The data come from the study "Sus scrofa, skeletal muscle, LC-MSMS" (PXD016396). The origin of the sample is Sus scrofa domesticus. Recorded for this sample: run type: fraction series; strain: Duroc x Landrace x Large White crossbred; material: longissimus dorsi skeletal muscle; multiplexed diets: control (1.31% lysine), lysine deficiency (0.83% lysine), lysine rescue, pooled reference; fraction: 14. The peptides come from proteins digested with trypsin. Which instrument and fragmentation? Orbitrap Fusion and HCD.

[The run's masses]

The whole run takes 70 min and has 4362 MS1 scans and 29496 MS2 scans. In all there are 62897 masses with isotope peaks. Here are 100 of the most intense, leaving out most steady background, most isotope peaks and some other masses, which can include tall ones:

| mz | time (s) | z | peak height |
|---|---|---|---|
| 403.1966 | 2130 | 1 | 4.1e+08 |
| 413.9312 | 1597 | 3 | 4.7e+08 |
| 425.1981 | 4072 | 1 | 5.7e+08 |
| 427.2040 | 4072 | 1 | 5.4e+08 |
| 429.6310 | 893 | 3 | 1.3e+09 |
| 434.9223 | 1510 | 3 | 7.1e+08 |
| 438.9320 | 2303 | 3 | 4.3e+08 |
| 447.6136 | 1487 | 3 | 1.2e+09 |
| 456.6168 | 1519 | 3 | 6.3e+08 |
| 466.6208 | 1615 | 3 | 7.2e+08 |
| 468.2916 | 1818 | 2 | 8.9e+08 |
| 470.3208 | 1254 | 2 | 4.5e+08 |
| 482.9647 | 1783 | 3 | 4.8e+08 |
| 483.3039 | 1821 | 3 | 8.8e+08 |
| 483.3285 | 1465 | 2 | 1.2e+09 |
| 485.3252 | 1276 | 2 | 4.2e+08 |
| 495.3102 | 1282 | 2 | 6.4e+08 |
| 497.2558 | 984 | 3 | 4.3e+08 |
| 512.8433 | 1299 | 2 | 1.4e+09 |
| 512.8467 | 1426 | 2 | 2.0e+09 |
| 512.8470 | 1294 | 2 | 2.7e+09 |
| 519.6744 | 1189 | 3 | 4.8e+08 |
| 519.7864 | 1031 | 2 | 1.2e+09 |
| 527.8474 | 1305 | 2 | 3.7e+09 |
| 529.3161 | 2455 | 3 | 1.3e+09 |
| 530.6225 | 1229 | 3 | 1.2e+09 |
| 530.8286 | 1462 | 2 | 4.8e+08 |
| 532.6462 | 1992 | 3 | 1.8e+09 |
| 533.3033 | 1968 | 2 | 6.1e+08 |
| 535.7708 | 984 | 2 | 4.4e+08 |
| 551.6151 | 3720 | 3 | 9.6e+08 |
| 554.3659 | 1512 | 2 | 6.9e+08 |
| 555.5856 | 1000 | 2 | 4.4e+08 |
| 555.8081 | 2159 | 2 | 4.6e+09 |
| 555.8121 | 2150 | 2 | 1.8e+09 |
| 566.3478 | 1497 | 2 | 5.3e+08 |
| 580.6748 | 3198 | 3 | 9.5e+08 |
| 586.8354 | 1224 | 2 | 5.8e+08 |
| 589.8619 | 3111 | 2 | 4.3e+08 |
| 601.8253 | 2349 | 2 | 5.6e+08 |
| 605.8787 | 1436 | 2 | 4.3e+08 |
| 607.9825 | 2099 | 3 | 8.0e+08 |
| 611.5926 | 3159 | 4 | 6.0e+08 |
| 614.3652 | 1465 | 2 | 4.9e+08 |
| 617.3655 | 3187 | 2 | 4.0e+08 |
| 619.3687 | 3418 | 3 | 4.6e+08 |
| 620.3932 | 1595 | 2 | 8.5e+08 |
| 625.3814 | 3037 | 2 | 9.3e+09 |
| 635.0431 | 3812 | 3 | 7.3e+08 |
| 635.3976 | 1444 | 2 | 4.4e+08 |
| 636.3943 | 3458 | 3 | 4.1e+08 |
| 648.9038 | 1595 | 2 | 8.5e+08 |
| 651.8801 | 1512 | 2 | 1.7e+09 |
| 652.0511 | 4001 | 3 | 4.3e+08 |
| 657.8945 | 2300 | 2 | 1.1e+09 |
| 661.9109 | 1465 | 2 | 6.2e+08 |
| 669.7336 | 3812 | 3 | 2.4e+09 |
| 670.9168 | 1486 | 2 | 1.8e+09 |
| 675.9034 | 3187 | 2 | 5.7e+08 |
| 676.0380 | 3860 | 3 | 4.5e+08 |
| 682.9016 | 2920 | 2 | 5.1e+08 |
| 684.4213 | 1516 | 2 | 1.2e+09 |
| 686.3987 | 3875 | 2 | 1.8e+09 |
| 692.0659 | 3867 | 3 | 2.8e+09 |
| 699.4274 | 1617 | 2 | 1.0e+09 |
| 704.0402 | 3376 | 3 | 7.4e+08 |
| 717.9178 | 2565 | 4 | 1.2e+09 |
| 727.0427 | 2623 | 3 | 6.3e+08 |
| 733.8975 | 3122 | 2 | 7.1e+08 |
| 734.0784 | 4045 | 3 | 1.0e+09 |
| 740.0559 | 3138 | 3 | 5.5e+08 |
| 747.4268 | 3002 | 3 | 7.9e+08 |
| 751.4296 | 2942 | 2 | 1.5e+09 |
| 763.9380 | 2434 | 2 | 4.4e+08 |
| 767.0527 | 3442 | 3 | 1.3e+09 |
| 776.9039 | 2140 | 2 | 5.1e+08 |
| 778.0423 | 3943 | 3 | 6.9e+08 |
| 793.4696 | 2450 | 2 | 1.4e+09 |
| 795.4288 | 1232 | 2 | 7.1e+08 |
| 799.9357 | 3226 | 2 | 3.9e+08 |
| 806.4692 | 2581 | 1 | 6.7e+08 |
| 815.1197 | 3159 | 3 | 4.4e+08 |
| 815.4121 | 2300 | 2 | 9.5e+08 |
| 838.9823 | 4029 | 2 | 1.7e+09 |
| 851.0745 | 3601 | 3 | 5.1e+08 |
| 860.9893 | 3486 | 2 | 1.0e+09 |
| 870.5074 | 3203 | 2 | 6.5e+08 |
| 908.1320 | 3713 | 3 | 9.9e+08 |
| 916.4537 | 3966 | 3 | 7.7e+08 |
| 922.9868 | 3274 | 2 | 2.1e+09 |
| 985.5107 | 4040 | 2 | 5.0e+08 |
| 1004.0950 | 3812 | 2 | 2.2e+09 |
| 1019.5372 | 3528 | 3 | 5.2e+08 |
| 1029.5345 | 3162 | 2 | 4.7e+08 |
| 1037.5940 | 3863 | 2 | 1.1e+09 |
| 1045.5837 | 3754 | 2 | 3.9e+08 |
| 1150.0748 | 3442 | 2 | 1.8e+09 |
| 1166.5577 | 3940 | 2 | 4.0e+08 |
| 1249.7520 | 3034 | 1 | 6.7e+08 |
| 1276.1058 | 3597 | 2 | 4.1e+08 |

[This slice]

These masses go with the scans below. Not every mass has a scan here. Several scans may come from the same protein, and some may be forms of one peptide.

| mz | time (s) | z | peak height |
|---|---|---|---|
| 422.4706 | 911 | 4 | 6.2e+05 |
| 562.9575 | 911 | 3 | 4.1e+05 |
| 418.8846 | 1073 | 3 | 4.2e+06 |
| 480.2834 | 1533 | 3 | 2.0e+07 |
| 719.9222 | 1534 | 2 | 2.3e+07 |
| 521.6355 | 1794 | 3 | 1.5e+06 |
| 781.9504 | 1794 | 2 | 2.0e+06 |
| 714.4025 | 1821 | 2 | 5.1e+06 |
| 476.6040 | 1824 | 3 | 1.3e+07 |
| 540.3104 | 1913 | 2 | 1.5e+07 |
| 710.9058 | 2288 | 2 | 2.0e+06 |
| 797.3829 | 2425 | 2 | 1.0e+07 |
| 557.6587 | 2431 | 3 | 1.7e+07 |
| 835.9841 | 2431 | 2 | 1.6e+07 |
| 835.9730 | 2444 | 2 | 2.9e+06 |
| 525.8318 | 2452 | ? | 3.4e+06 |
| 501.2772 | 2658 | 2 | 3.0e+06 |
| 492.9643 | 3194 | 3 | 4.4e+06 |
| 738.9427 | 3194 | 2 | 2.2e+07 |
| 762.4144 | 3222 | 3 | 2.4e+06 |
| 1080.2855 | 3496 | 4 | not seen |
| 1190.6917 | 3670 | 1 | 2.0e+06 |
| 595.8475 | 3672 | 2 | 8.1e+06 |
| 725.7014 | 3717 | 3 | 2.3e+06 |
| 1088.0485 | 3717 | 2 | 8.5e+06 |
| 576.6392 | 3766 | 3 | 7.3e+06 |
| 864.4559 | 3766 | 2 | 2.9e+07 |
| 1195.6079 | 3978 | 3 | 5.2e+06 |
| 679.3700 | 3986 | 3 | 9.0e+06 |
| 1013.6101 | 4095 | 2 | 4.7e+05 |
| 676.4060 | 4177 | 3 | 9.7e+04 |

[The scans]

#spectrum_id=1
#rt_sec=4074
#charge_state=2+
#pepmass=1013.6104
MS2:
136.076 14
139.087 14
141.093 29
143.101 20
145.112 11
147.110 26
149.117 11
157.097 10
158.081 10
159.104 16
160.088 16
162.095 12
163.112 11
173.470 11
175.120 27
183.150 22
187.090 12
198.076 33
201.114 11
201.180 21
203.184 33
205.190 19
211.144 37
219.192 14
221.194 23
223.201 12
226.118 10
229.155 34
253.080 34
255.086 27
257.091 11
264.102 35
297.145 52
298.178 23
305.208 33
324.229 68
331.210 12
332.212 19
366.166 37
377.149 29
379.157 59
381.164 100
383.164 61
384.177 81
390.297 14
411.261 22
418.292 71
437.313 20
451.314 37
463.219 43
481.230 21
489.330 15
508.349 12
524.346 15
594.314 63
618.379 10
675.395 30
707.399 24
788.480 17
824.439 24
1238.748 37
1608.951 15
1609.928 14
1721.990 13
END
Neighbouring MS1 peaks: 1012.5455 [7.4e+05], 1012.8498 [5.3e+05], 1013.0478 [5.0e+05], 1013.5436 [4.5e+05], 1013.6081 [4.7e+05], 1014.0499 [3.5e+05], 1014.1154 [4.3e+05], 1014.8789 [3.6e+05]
Top hit: (itraq8)-IAEGIPQLLIVLTADR
Estimated probability: 90%
Source protein: Collagen alpha-3(VI) chain (COL6A3, A0A8D1N6W3)
Ion assignments: 175.120 y1 +R; 1238.748 y11; 1608.951 y15; 418.292 b1 +(itraq8)-I; 489.330 b2 +A; 618.379 b3 +E; 675.395 b4 +G; 788.480 b5 +I; 390.297 a1

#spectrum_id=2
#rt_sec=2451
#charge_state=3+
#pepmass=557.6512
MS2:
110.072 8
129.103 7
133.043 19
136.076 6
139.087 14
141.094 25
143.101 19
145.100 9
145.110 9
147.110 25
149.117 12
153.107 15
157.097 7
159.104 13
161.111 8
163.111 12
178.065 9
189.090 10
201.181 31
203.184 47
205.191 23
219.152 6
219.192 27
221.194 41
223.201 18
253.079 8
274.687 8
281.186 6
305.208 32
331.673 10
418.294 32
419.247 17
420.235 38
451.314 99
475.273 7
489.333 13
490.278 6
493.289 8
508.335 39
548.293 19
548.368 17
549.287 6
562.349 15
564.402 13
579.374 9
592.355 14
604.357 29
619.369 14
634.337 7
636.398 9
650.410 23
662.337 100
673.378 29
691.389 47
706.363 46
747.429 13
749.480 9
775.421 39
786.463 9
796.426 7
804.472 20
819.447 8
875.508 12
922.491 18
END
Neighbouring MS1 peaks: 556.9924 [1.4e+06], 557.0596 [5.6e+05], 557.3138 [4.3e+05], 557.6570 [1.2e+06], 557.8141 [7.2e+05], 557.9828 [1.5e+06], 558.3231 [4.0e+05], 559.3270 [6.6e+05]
Top hit: (itraq8)-DQNIFVAQK(itraq8)
Estimated probability: 90%
Source protein: Collagen alpha-3(VI) chain (COL6A3, A0A8D1N6W3)
Ion assignments: 451.314 y1 +K(itraq8); 579.374 y2 +Q; 650.410 y3 +A; 749.480 y4 +V; 420.235 b1 +(itraq8)-D; 548.293 b2 +Q; 662.337 b3 +N; 775.421 b4 +I; 922.491 b5 +F; 634.337 a3; 747.429 a4

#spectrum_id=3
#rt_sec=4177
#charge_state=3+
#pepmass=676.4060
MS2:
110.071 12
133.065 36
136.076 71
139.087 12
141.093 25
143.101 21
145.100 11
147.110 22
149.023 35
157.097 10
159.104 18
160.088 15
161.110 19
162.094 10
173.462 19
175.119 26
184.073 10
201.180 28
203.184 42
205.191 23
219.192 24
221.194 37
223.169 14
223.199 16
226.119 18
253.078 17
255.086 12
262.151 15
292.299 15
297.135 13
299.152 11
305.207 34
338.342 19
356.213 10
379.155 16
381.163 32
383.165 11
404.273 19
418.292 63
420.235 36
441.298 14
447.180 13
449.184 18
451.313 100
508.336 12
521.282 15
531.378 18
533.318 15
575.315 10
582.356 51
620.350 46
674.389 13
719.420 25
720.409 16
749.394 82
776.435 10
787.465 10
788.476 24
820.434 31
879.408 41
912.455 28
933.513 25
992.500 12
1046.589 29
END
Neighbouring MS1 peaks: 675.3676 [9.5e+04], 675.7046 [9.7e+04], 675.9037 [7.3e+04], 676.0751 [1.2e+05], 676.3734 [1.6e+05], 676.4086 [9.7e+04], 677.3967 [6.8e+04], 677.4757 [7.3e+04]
Top hit: (itraq8)-IAEGIPQLLIVLTADR picked at isotope +1
Estimated probability: 40%
Competing matches: (itraq8)-IAEGIPQ(deam)LLIVLTADR (prob. 5%)
The 1 Da shift has two readings: isotope or deamidation.
Source protein: Collagen alpha-3(VI) chain (COL6A3, A0A8D1N6W3), if the peptide is right
Ion assignments, assuming the first: 175.119 y1 +R; 575.315 y5; 674.389 y6 +V; 787.465 y7 +I; 418.292 b1 +(itraq8)-I; 788.476 b5

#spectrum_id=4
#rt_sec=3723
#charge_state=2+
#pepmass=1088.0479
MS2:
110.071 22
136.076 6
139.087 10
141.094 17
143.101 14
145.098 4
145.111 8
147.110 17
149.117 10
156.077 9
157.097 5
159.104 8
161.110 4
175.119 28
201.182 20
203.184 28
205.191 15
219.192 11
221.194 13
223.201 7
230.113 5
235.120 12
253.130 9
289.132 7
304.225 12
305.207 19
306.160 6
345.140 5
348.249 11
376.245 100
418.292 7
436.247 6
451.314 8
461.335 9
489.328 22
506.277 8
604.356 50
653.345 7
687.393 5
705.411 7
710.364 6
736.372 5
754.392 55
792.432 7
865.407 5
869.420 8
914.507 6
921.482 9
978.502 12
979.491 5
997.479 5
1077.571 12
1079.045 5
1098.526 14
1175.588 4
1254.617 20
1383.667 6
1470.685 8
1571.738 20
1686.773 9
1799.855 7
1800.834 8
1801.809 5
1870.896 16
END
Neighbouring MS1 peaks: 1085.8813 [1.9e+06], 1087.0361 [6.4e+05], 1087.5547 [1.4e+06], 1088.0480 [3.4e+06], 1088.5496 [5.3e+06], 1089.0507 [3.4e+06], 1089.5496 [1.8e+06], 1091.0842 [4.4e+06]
Top hit: (itraq8)-ALDTSEGVTQDTFSLMR
Estimated probability: 99%
Source protein: Collagen alpha-3(VI) chain (COL6A3, A0A8D1N6W3)
Ion assignments: 175.119 y1 +R; 306.160 y2 +M; 506.277 y4 +SL; 653.345 y5 +F; 754.392 y6 +T; 869.420 y7 +D; 997.479 y8 +Q; 1098.526 y9 +T; 1254.617 y11 +GV; 1383.667 y12 +E; 1470.685 y13 +S; 1571.738 y14 +T; 1686.773 y15 +D; 1799.855 y16 +L; 376.245 b1 +(itraq8)-A; 489.328 b2 +L; 604.356 b3 +D; 705.411 b4 +T; 792.432 b5 +S; 921.482 b6 +E; 978.502 b7 +G; 1077.571 b8 +V; 289.132 y2-NH3; 736.372 y6-H2O; 687.393 b4-H2O; 461.335 a2; 1079.045 precursor-H2O++; 157.097 internal GV; 230.113 internal TQ; 345.140 internal TQD

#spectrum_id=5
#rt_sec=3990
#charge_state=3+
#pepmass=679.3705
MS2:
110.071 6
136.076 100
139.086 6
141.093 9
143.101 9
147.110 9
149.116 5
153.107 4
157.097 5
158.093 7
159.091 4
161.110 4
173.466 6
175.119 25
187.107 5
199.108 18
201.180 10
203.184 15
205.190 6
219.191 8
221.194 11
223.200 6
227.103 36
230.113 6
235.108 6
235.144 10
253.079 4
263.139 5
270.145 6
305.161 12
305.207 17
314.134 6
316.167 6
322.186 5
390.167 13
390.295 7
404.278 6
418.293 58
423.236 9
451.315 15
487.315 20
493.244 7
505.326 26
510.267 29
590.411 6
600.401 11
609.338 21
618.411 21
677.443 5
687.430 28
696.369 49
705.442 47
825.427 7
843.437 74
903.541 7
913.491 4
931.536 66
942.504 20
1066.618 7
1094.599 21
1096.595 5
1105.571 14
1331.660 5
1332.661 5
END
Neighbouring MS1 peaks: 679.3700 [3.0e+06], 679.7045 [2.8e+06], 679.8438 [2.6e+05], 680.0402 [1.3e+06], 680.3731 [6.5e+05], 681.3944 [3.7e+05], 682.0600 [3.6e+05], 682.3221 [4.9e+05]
Top hit: (itraq8)-ISLSPEYVFSVSTFR
Estimated probability: 99%
Source protein: Collagen alpha-3(VI) chain (COL6A3, A0A8D1N6W3)
Ion assignments: 175.119 y1 +R; 322.186 y2 +F; 423.236 y3 +T; 510.267 y4 +S; 609.338 y5 +V; 696.369 y6 +S; 843.437 y7 +F; 942.504 y8 +V; 1105.571 y9 +Y; 1331.660 y11 +PE; 418.293 b1 +(itraq8)-I; 505.326 b2 +S; 618.411 b3 +L; 705.442 b4 +S; 931.536 b6 +PE; 1094.599 b7 +Y; 158.093 y1-NH3; 305.161 y2-NH3; 493.244 y4-NH3; 825.427 y7-H2O; 487.315 b2-H2O; 600.401 b3-H2O; 687.430 b4-H2O; 390.295 a1; 590.411 a3; 903.541 a6; 187.107 internal SV; 199.108 internal PE-CO; 227.103 internal PE; 235.108 internal FS; 235.144 internal YV-CO; 263.139 internal YV; 314.134 internal SPE; 390.167 internal PEY; 136.076 imm(Y); 1332.661 y11 13C

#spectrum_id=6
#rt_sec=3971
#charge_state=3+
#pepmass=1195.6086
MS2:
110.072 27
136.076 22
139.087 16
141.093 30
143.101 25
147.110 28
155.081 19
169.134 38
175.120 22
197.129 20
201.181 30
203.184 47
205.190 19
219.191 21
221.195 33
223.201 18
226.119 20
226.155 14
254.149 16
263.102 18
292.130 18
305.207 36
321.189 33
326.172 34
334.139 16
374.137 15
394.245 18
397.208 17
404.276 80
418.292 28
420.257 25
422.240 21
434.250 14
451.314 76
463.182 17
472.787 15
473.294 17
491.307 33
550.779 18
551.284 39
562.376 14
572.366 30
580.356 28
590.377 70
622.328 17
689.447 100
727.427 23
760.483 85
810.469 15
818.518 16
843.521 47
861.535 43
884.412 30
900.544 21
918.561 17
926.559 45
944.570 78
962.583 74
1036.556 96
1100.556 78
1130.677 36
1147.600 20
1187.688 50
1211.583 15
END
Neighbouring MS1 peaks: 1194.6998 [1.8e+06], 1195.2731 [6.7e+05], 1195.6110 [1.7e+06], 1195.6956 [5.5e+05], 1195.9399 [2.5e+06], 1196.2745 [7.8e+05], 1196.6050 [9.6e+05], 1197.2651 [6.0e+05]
Top hit: (itraq8)-VSVVATTPAGPVEAFDFAEYQPEM(ox)FEK(itraq8) picked at isotope +1
Estimated probability: 85%
Competing matches: (itraq8)-VSVVATTPAGPVEAFDFAEYQP(ox)EMFEK(itraq8) picked at isotope +1 (prob. 15%)
The doubt is over which residue is modified.
Source protein: Collagen alpha-3(VI) chain (COL6A3, A0A8D1N6W3)
Ion assignments, assuming the first: 451.314 y1 +K(itraq8); 580.356 y2 +E; 727.427 y3 +F; 1100.556 y6 +PEM(ox); 550.779 y6++; 404.276 b1 +(itraq8)-V; 491.307 b2 +S; 590.377 b3 +V; 689.447 b4 +V; 760.483 b5 +A; 861.535 b6 +T; 962.583 b7 +T; 1130.677 b9 +PA; 1187.688 b10 +G; 1036.556 y6-CH4SO; 1211.583 y7-NH3; 473.294 b2-H2O; 572.366 b3-H2O; 843.521 b6-H2O; 944.570 b7-H2O; 562.376 a3; 155.081 internal GP; 169.134 internal PV-CO; 197.129 internal PV; 226.119 internal QP; 254.149 internal GPV; 263.102 internal FD; 292.130 internal YQ; 326.172 internal PVE; 334.139 internal AFD; 374.137 internal PEM(ox); 397.208 internal PVEA; 422.240 internal PAGPV; 463.182 internal EAFD; 136.076 imm(Y); 551.284 y6++ 13C

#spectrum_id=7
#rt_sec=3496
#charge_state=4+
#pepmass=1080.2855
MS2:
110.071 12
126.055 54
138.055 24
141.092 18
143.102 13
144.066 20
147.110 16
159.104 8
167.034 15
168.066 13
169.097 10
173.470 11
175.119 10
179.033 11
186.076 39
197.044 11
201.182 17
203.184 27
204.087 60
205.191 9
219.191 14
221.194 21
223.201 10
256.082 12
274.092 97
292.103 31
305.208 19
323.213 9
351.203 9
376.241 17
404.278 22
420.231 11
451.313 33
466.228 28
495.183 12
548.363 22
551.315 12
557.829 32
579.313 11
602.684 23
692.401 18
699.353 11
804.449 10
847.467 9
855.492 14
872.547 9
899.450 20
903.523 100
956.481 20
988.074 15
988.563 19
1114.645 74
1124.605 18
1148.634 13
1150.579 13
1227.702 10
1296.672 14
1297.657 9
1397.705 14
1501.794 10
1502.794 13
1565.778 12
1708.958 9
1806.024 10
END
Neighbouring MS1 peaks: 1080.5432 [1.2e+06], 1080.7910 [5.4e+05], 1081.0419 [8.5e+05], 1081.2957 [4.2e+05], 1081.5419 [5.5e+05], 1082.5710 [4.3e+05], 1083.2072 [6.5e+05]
Top hit: none found

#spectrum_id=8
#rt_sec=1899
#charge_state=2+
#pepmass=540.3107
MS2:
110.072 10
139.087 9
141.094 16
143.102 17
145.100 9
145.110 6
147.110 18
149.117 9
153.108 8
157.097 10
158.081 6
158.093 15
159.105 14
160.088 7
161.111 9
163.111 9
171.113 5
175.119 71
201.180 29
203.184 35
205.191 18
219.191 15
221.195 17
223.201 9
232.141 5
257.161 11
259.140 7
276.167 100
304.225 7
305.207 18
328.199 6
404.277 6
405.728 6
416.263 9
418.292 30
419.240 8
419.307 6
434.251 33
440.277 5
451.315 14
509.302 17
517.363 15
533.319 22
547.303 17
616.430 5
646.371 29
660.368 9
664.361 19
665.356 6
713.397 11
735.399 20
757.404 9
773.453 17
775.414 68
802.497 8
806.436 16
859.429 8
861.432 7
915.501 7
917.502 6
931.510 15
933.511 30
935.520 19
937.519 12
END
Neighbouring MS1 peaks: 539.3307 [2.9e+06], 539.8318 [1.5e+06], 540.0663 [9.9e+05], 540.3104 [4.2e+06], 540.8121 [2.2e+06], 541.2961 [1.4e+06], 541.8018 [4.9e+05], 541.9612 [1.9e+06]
Top hit: (itraq8)-EVMAAVR
Estimated probability: 98%
Source protein: Collagen alpha-3(VI) chain (COL6A3, A0A8D1N6W3)
Ion assignments: 175.119 y1 +R; 416.263 y4 +AAV; 547.303 y5 +M; 646.371 y6 +V; 434.251 b1 +(itraq8)-E; 533.319 b2 +V; 664.361 b3 +M; 735.399 b4 +A; 806.436 b5 +A; 158.093 y1-NH3; 257.161 y2-NH3; 328.199 y3-NH3

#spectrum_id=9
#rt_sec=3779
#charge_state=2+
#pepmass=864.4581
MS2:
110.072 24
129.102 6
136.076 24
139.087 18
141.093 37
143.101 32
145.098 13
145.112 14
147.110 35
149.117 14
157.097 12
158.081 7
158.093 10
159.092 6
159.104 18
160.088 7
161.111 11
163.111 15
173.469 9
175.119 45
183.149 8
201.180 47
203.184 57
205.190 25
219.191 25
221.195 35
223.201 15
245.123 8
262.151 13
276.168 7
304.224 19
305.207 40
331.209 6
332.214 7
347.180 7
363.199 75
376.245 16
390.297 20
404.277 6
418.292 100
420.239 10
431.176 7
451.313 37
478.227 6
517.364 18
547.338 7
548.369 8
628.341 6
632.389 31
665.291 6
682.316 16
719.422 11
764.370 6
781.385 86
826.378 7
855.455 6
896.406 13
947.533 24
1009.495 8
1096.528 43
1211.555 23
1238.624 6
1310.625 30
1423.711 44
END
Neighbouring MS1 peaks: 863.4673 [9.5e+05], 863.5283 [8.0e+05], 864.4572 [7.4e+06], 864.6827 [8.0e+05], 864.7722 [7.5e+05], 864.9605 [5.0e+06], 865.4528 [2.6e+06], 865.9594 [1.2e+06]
Top hit: (itraq8)-LVDSLDVGFDTSR
Estimated probability: 99%
Source protein: Collagen alpha-3(VI) chain (COL6A3, A0A8D1N6W3)
Ion assignments: 175.119 y1 +R; 262.151 y2 +S; 363.199 y3 +T; 478.227 y4 +D; 682.316 y6 +GF; 781.385 y7 +V; 896.406 y8 +D; 1009.495 y9 +L; 1096.528 y10 +S; 1211.555 y11 +D; 1310.625 y12 +V; 418.292 b1 +(itraq8)-L; 517.364 b2 +V; 632.389 b3 +D; 719.422 b4 +S; 947.533 b6 +LD; 158.093 y1-NH3; 245.123 y2-NH3; 665.291 y6-NH3; 390.297 a1; 855.455 precursor-H2O++; 129.102 internal VG-CO; 157.097 internal VG; 431.176 internal DSLD

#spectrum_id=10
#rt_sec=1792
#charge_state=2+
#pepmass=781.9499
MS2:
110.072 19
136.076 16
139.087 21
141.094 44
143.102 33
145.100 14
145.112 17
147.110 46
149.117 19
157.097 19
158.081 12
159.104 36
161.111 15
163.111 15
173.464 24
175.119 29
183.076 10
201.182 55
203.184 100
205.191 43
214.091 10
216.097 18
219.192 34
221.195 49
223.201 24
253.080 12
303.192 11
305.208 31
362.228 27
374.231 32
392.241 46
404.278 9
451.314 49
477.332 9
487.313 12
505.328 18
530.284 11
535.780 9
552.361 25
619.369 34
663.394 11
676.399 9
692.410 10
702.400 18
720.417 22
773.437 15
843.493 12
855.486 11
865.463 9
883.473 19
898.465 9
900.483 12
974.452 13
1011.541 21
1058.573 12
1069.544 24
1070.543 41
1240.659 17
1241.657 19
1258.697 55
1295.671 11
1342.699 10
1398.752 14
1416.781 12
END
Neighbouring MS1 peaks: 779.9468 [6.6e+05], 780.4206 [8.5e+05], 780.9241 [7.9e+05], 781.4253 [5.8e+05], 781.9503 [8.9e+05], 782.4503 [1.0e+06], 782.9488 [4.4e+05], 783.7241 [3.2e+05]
Top hit: (itraq8)-SLNTYQTK(itraq8)
Estimated probability: 99%
Source protein: Collagen alpha-3(VI) chain (COL6A3, A0A8D1N6W3)
Ion assignments: 451.314 y1 +K(itraq8); 552.361 y2 +T; 843.493 y4 +YQ; 1058.573 y6 +NT; 392.241 b1 +(itraq8)-S; 505.328 b2 +L; 619.369 b3 +N; 720.417 b4 +T; 883.473 b5 +Y; 1011.541 b6 +Q; 663.394 y3-NH3; 487.313 b2-H2O; 702.400 b4-H2O; 865.463 b5-H2O; 477.332 a2; 855.486 a5; 773.437 precursor-NH3++; 136.076 imm(Y)

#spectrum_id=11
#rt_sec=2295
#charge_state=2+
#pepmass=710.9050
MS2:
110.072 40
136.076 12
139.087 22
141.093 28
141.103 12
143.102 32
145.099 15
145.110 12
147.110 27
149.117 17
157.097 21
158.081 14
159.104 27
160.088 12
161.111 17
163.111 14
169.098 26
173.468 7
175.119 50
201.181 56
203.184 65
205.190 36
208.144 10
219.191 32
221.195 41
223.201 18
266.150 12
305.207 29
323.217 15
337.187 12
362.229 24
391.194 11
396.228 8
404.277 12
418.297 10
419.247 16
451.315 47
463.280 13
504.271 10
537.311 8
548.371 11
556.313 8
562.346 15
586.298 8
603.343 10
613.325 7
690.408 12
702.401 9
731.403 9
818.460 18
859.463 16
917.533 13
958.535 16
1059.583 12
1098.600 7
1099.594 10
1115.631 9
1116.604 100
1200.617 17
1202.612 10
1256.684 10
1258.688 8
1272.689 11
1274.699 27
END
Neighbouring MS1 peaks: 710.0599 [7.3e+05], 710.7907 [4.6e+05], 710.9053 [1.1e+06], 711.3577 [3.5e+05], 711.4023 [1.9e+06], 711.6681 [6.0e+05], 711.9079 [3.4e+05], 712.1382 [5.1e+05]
Top hit: (itraq8)-GTVQQVISER
Estimated probability: 99%
Source protein: Collagen alpha-3(VI) chain (COL6A3, A0A8D1N6W3)
Ion assignments: 175.119 y1 +R; 391.194 y3 +SE; 504.271 y4 +I; 603.343 y5 +V; 731.403 y6 +Q; 859.463 y7 +Q; 958.535 y8 +V; 1059.583 y9 +T; 362.229 b1 +(itraq8)-G; 463.280 b2 +T; 562.346 b3 +V; 690.408 b4 +Q; 818.460 b5 +Q; 917.533 b6 +V; 702.401 precursor-NH3++

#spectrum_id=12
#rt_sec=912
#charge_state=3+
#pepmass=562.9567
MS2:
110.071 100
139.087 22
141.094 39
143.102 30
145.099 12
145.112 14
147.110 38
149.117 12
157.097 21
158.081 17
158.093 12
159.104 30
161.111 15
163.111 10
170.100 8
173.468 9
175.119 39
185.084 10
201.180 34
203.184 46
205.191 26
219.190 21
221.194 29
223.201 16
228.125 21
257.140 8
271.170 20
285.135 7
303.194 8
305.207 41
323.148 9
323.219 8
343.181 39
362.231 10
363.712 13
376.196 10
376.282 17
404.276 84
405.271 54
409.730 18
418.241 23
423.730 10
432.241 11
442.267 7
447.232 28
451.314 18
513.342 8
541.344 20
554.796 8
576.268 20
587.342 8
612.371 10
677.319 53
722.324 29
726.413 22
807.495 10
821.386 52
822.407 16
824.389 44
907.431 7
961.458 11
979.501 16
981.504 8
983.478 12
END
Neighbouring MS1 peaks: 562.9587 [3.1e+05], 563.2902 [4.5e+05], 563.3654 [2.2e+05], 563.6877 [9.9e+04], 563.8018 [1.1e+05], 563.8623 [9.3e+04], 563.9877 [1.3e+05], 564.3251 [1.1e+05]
Top hit: (itraq8)-VHANHFTEAGGSR
Estimated probability: 99%
Source protein: Collagen alpha-3(VI) chain (COL6A3, A0A8D1N6W3)
Ion assignments: 175.119 y1 +R; 376.196 y4 +GGS; 447.232 y5 +A; 576.268 y6 +E; 677.319 y7 +T; 824.389 y8 +F; 961.458 y9 +H; 404.276 b1 +(itraq8)-V; 541.344 b2 +H; 271.170 b2++; 612.371 b3 +A; 726.413 b4 +N; 363.712 b4++; 432.241 b5++ +H; 158.093 y1-NH3; 423.730 b5-NH3++; 376.282 a1; 513.342 a2; 323.148 internal HAN; 110.071 imm(H)

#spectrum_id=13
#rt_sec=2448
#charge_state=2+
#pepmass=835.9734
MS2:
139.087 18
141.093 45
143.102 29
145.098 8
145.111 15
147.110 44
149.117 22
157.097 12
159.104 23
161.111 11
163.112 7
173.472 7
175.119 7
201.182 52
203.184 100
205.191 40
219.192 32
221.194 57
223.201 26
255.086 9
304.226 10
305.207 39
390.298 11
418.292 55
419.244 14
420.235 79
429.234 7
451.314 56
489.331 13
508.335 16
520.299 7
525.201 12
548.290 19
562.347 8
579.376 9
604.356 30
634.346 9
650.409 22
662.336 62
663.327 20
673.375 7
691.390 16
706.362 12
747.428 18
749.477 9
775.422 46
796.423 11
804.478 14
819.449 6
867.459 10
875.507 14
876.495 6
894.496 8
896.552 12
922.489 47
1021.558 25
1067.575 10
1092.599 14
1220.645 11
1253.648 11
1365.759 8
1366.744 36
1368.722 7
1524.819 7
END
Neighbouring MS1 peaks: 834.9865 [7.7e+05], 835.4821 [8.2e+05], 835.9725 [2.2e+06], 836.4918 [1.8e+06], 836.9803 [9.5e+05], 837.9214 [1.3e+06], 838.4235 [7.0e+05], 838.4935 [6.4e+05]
Same neutral mass as scan 2, at another charge and at about the same time. Shared peaks include scan 2's b2, b3, b4, b5, y1, y2, y3 and y4.
Top hit: (itraq8)-DQNIFVAQK(itraq8)
Estimated probability: 90%
Source protein: Collagen alpha-3(VI) chain (COL6A3, A0A8D1N6W3)
Ion assignments: 451.314 y1 +K(itraq8); 579.376 y2 +Q; 650.409 y3 +A; 749.477 y4 +V; 896.552 y5 +F; 562.347 y7++ +NI; 420.235 b1 +(itraq8)-D; 548.290 b2 +Q; 662.336 b3 +N; 775.422 b4 +I; 922.489 b5 +F; 1021.558 b6 +V; 1092.599 b7 +A; 1220.645 b8 +Q; 520.299 a2; 634.346 a3; 747.428 a4; 894.496 a5

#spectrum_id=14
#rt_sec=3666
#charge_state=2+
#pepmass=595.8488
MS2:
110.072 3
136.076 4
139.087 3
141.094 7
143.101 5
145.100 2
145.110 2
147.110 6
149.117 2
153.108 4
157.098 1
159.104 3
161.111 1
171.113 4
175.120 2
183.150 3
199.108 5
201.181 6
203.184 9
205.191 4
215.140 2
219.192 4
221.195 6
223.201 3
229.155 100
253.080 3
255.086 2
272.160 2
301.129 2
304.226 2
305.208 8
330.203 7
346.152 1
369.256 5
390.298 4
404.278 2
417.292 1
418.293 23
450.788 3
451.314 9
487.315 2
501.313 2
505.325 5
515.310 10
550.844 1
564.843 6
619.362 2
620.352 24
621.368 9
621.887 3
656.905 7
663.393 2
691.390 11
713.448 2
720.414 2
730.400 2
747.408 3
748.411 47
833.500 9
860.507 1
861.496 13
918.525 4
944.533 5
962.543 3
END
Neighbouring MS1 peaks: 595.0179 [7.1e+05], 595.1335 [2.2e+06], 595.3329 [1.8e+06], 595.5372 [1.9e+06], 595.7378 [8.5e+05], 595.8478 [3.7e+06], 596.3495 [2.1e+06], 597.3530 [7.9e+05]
Top hit: (itraq8)-LSDAGITPL
Estimated probability: 99%
Source protein: Collagen alpha-3(VI) chain (COL6A3, A0A8D1N6W3)
Ion assignments: 229.155 y2 +PL; 330.203 y3 +T; 418.293 b1 +(itraq8)-L; 505.325 b2 +S; 620.352 b3 +D; 691.390 b4 +A; 748.411 b5 +G; 861.496 b6 +I; 962.543 b7 +T; 487.315 b2-H2O; 730.400 b5-H2O; 944.533 b7-H2O; 390.298 a1; 663.393 a4; 720.414 a5; 833.500 a6; 171.113 internal GI; 199.108 internal TP; 215.140 internal IT; 272.160 internal GIT

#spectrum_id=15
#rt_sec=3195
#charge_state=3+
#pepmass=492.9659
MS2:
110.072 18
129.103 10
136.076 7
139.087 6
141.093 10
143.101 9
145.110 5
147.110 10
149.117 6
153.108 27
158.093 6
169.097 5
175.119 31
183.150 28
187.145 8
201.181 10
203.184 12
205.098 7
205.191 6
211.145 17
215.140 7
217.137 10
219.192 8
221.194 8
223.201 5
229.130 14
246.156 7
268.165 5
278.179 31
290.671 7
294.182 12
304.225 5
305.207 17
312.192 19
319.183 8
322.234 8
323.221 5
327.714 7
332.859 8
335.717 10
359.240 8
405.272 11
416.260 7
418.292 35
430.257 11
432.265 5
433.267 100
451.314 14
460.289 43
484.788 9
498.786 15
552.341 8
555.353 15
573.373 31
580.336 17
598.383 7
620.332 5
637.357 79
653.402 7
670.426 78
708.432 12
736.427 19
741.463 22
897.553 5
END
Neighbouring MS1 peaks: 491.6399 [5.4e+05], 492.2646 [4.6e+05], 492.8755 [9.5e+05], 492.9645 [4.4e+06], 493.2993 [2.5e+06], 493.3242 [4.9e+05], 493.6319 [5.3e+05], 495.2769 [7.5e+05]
Top hit: (itraq8)-QFGVAPLTIAR
Estimated probability: 99%
Source protein: Collagen alpha-3(VI) chain (COL6A3, A0A8D1N6W3)
Ion assignments: 175.119 y1 +R; 246.156 y2 +A; 359.240 y3 +I; 460.289 y4 +T; 573.373 y5 +L; 670.426 y6 +P; 335.717 y6++; 741.463 y7 +A; 897.553 y9 +GV; 580.336 b2 +(itraq8)-QF; 637.357 b3 +G; 736.427 b4 +V; 158.093 y1-NH3; 229.130 y2-NH3; 653.402 y6-NH3; 620.332 b3-NH3; 552.341 a2; 708.432 a4; 169.097 internal AP; 183.150 internal PL-CO; 187.145 internal LT-CO; 205.098 internal FG; 211.145 internal PL; 215.140 internal LT; 268.165 internal VAP; 294.182 internal PLT-H2O; 312.192 internal PLT

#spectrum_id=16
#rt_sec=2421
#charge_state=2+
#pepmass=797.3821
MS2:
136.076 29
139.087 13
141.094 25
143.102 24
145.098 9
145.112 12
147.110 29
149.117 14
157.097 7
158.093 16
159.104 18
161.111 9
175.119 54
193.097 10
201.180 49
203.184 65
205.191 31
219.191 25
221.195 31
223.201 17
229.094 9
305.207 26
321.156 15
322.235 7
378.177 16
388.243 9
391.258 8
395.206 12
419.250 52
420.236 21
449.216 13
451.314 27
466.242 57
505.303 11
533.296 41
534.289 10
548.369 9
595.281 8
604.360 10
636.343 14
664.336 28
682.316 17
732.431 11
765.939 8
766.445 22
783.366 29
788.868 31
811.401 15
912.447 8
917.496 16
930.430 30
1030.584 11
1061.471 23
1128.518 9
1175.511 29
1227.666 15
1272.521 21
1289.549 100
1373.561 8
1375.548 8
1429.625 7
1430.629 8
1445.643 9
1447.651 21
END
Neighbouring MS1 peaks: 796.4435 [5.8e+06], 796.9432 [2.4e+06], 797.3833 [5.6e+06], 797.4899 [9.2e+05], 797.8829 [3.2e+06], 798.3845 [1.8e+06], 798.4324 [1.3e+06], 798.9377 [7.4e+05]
Top hit: (itraq8)-NNMFTSEAGYR
Estimated probability: 99%
Source protein: Collagen alpha-3(VI) chain (COL6A3, A0A8D1N6W3)
Ion assignments: 175.119 y1 +R; 395.206 y3 +GY; 466.242 y4 +A; 595.281 y5 +E; 682.316 y6 +S; 783.366 y7 +T; 930.430 y8 +F; 1061.471 y9 +M; 1175.511 y10 +N; 419.250 b1 +(itraq8)-N; 533.296 b2 +N; 664.336 b3 +M; 811.401 b4 +F; 912.447 b5 +T; 1128.518 b7 +SE; 158.093 y1-NH3; 321.156 y2-NH3; 378.177 y3-NH3; 449.216 y4-NH3; 391.258 a1; 505.303 a2; 636.343 a3; 788.868 precursor-NH3++; 136.076 imm(Y)

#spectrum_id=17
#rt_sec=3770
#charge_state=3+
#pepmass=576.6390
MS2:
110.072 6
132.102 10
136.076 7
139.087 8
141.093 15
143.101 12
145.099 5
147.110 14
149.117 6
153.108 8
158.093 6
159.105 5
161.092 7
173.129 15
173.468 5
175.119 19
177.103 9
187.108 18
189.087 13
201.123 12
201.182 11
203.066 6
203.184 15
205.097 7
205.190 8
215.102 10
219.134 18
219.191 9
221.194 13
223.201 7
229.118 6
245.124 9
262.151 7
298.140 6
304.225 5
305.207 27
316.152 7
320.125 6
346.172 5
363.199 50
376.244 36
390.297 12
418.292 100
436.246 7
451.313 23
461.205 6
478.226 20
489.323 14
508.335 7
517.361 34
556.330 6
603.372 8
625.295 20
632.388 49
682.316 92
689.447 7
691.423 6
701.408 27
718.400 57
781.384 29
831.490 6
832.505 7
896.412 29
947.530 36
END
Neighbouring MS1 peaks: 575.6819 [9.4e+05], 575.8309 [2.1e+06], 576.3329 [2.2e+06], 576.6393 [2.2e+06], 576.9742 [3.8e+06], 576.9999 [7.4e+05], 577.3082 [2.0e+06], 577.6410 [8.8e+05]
The same neutral mass as scan 9, in a different charge state and at about the same time. Shared peaks include scan 9's b6, y1, y2, y3, y4, y6, y7 and y8.
Top hit: (itraq8)-LVDSLDVGFDTSR
Estimated probability: 99%
Source protein: Collagen alpha-3(VI) chain (COL6A3, A0A8D1N6W3)
Ion assignments: 175.119 y1 +R; 262.151 y2 +S; 363.199 y3 +T; 478.226 y4 +D; 625.295 y5 +F; 682.316 y6 +G; 781.384 y7 +V; 896.412 y8 +D; 418.292 b1 +(itraq8)-L; 517.361 b2 +V; 632.388 b3 +D; 832.505 b5 +SL; 947.530 b6 +D; 158.093 y1-NH3; 245.124 y2-NH3; 346.172 y3-NH3; 701.408 b4-H2O; 390.297 a1; 161.092 internal TS-CO; 173.129 internal SL-CO; 177.103 internal GF-CO; 187.108 internal VD-CO; 189.087 internal TS; 201.123 internal SL; 203.066 internal DS; 205.097 internal GF; 215.102 internal VD; 229.118 internal LD; 298.140 internal DSL-H2O; 316.152 internal DSL; 320.125 internal GFD

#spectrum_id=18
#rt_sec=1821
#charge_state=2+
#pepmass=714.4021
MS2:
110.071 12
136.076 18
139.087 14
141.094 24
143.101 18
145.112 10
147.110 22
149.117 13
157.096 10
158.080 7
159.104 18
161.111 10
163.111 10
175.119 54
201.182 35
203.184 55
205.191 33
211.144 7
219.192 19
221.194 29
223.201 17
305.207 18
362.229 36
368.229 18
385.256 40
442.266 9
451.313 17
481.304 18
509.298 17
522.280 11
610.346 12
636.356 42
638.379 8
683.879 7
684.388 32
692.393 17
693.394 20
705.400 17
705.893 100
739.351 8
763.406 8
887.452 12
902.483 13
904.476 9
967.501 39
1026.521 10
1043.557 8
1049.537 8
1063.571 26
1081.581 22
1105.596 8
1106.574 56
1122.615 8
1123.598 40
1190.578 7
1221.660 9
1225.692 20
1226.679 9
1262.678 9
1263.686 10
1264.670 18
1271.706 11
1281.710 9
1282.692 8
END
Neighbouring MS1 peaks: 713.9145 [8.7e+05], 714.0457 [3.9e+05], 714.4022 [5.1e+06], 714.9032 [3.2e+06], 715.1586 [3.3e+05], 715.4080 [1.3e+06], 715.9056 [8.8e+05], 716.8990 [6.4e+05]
Top hit: (itraq8)-GFTYNRPLR
Estimated probability: 99%
Source protein: Collagen alpha-3(VI) chain (COL6A3, A0A8D1N6W3)
Ion assignments: 175.119 y1 +R; 385.256 y3 +PL; 362.229 b1 +(itraq8)-G; 509.298 b2 +F; 610.346 b3 +T; 887.452 b5 +YN; 1043.557 b6 +R; 522.280 b6++; 368.229 y3-NH3; 638.379 y5-NH3; 902.483 y7-NH3; 1049.537 y8-NH3; 1026.521 b6-NH3; 1122.615 b7-H2O; 1123.598 b7-NH3; 481.304 a2; 705.400 precursor-H2O++; 705.893 precursor-NH3++; 136.076 imm(Y)

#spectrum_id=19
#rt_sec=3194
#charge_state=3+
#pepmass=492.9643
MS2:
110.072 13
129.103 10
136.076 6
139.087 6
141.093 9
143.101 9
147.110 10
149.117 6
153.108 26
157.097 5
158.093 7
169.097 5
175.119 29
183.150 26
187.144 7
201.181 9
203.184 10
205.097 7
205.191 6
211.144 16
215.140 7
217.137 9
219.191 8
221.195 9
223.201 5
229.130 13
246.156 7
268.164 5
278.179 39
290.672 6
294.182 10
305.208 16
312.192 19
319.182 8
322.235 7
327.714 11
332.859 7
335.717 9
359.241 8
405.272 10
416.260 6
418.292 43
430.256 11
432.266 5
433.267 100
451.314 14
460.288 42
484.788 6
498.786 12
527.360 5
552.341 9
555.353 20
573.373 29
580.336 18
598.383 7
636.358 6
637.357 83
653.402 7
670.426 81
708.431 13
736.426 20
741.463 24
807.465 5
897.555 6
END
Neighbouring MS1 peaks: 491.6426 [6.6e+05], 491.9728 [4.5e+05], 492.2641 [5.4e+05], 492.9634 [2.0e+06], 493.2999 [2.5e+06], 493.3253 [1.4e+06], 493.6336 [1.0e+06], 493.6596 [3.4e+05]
Same precursor as scan 15 and at about the same time. Shared peaks include that scan's y2, y3, y4, y5, y6, y6++, y7 and y9.
Top hit: (itraq8)-QFGVAPLTIAR
Estimated probability: 99%
Source protein: Collagen alpha-3(VI) chain (COL6A3, A0A8D1N6W3)
Ion assignments: 175.119 y1 +R; 246.156 y2 +A; 359.241 y3 +I; 460.288 y4 +T; 573.373 y5 +L; 670.426 y6 +P; 335.717 y6++; 741.463 y7 +A; 897.555 y9 +GV; 580.336 b2 +(itraq8)-QF; 637.357 b3 +G; 736.426 b4 +V; 807.465 b5 +A; 158.093 y1-NH3; 229.130 y2-NH3; 653.402 y6-NH3; 552.341 a2; 708.431 a4; 129.103 internal GV-CO; 157.097 internal GV; 169.097 internal AP; 183.150 internal PL-CO; 187.144 internal LT-CO; 205.097 internal FG; 211.144 internal PL; 215.140 internal LT; 268.164 internal VAP; 294.182 internal PLT-H2O; 312.192 internal PLT

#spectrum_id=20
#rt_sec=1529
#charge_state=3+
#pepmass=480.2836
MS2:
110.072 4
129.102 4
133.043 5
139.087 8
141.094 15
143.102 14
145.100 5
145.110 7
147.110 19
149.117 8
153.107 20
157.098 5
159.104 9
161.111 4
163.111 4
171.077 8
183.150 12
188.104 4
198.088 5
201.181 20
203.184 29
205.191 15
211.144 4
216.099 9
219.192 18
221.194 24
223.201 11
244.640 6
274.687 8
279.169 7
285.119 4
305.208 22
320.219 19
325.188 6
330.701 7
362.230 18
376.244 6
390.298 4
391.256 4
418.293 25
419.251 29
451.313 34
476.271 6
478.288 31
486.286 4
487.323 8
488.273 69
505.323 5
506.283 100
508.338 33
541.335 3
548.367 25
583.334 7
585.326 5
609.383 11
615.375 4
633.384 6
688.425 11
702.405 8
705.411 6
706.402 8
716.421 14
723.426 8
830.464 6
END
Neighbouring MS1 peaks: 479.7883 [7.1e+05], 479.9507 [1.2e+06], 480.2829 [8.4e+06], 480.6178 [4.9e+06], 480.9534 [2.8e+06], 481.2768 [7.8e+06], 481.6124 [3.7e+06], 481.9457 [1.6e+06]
Top hit: (itraq8)-GGSPLNTGK(itraq8)
Estimated probability: 99%
Source protein: Collagen alpha-3(VI) chain (COL6A3, A0A8D1N6W3)
Ion assignments: 451.313 y1 +K(itraq8); 508.338 y2 +G; 609.383 y3 +T; 723.426 y4 +N; 362.230 b1 +(itraq8)-G; 419.251 b2 +G; 506.283 b3 +S; 716.421 b5 +PL; 830.464 b6 +N; 705.411 y4-H2O; 706.402 y4-NH3; 488.273 b3-H2O; 585.326 b4-H2O; 391.256 a2; 478.288 a3; 688.425 a5; 183.150 internal PL-CO; 211.144 internal PL; 305.208 intact tag

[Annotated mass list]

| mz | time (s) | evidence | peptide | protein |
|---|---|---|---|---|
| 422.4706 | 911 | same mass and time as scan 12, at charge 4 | (itraq8)-VHANHFTEAGGSR | COL6A3 |
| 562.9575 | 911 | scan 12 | (itraq8)-VHANHFTEAGGSR | COL6A3 |
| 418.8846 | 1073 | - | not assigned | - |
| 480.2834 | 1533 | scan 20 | (itraq8)-GGSPLNTGK(itraq8) | COL6A3 |
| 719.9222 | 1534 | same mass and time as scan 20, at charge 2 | (itraq8)-GGSPLNTGK(itraq8) | COL6A3 |
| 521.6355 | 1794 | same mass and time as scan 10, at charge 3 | (itraq8)-SLNTYQTK(itraq8) | COL6A3 |
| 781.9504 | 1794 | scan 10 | (itraq8)-SLNTYQTK(itraq8) | COL6A3 |
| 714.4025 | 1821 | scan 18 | (itraq8)-GFTYNRPLR | COL6A3 |
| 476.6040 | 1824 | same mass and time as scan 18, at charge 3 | (itraq8)-GFTYNRPLR | COL6A3 |
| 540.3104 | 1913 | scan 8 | (itraq8)-EVMAAVR | COL6A3 |
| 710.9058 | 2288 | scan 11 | (itraq8)-GTVQQVISER | COL6A3 |
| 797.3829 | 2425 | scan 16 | (itraq8)-NNMFTSEAGYR | COL6A3 |
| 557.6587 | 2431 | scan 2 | (itraq8)-DQNIFVAQK(itraq8) | COL6A3 |
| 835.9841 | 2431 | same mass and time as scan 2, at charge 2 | (itraq8)-DQNIFVAQK(itraq8) | COL6A3 |
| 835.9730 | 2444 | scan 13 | (itraq8)-DQNIFVAQK(itraq8) | COL6A3 |
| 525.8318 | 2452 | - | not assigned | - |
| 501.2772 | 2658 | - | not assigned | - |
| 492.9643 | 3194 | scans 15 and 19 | (itraq8)-QFGVAPLTIAR | COL6A3 |
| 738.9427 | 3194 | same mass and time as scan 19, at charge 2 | (itraq8)-QFGVAPLTIAR | COL6A3 |
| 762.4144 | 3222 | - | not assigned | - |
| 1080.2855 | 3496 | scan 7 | not assigned | - |
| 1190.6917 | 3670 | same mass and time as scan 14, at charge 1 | (itraq8)-LSDAGITPL | COL6A3 |
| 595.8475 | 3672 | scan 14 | (itraq8)-LSDAGITPL | COL6A3 |
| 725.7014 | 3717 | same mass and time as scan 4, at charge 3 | (itraq8)-ALDTSEGVTQDTFSLMR | COL6A3 |
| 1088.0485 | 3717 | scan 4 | (itraq8)-ALDTSEGVTQDTFSLMR | COL6A3 |
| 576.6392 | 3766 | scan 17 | (itraq8)-LVDSLDVGFDTSR | COL6A3 |
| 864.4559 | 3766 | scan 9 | (itraq8)-LVDSLDVGFDTSR | COL6A3 |
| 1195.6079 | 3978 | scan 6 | (itraq8)-VSVVATTPAGPVEAFDFAEYQPEM(ox)FEK(itraq8) picked at isotope +1 (site uncertain) | COL6A3 |
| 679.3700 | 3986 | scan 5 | (itraq8)-ISLSPEYVFSVSTFR | COL6A3 |
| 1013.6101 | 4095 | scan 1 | (itraq8)-IAEGIPQLLIVLTADR | COL6A3 |
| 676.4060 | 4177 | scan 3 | (itraq8)-IAEGIPQLLIVLTADR picked at isotope +1 (only a guess) | COL6A3, if the peptide is right |

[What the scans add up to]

- Scans 1, 2, 4, 5, 6, 8, 9, 10, 11, 12, 13, 14, 15, 16, 17, 18, 19 and 20: 15 peptides of Collagen alpha-3(VI) chain (COL6A3, A0A8D1N6W3). These scans cover residues 300-306, 327-337, 485-492, 519-531, 921-936, 988-997, 1051-1063, 1154-1164, 1174-1188, 1303-1311, 1641-1649, 1680-1706, 1792-1800, 2199-2215 and 2326-2334 of its 2917 residues. Scan 3 may belong here too.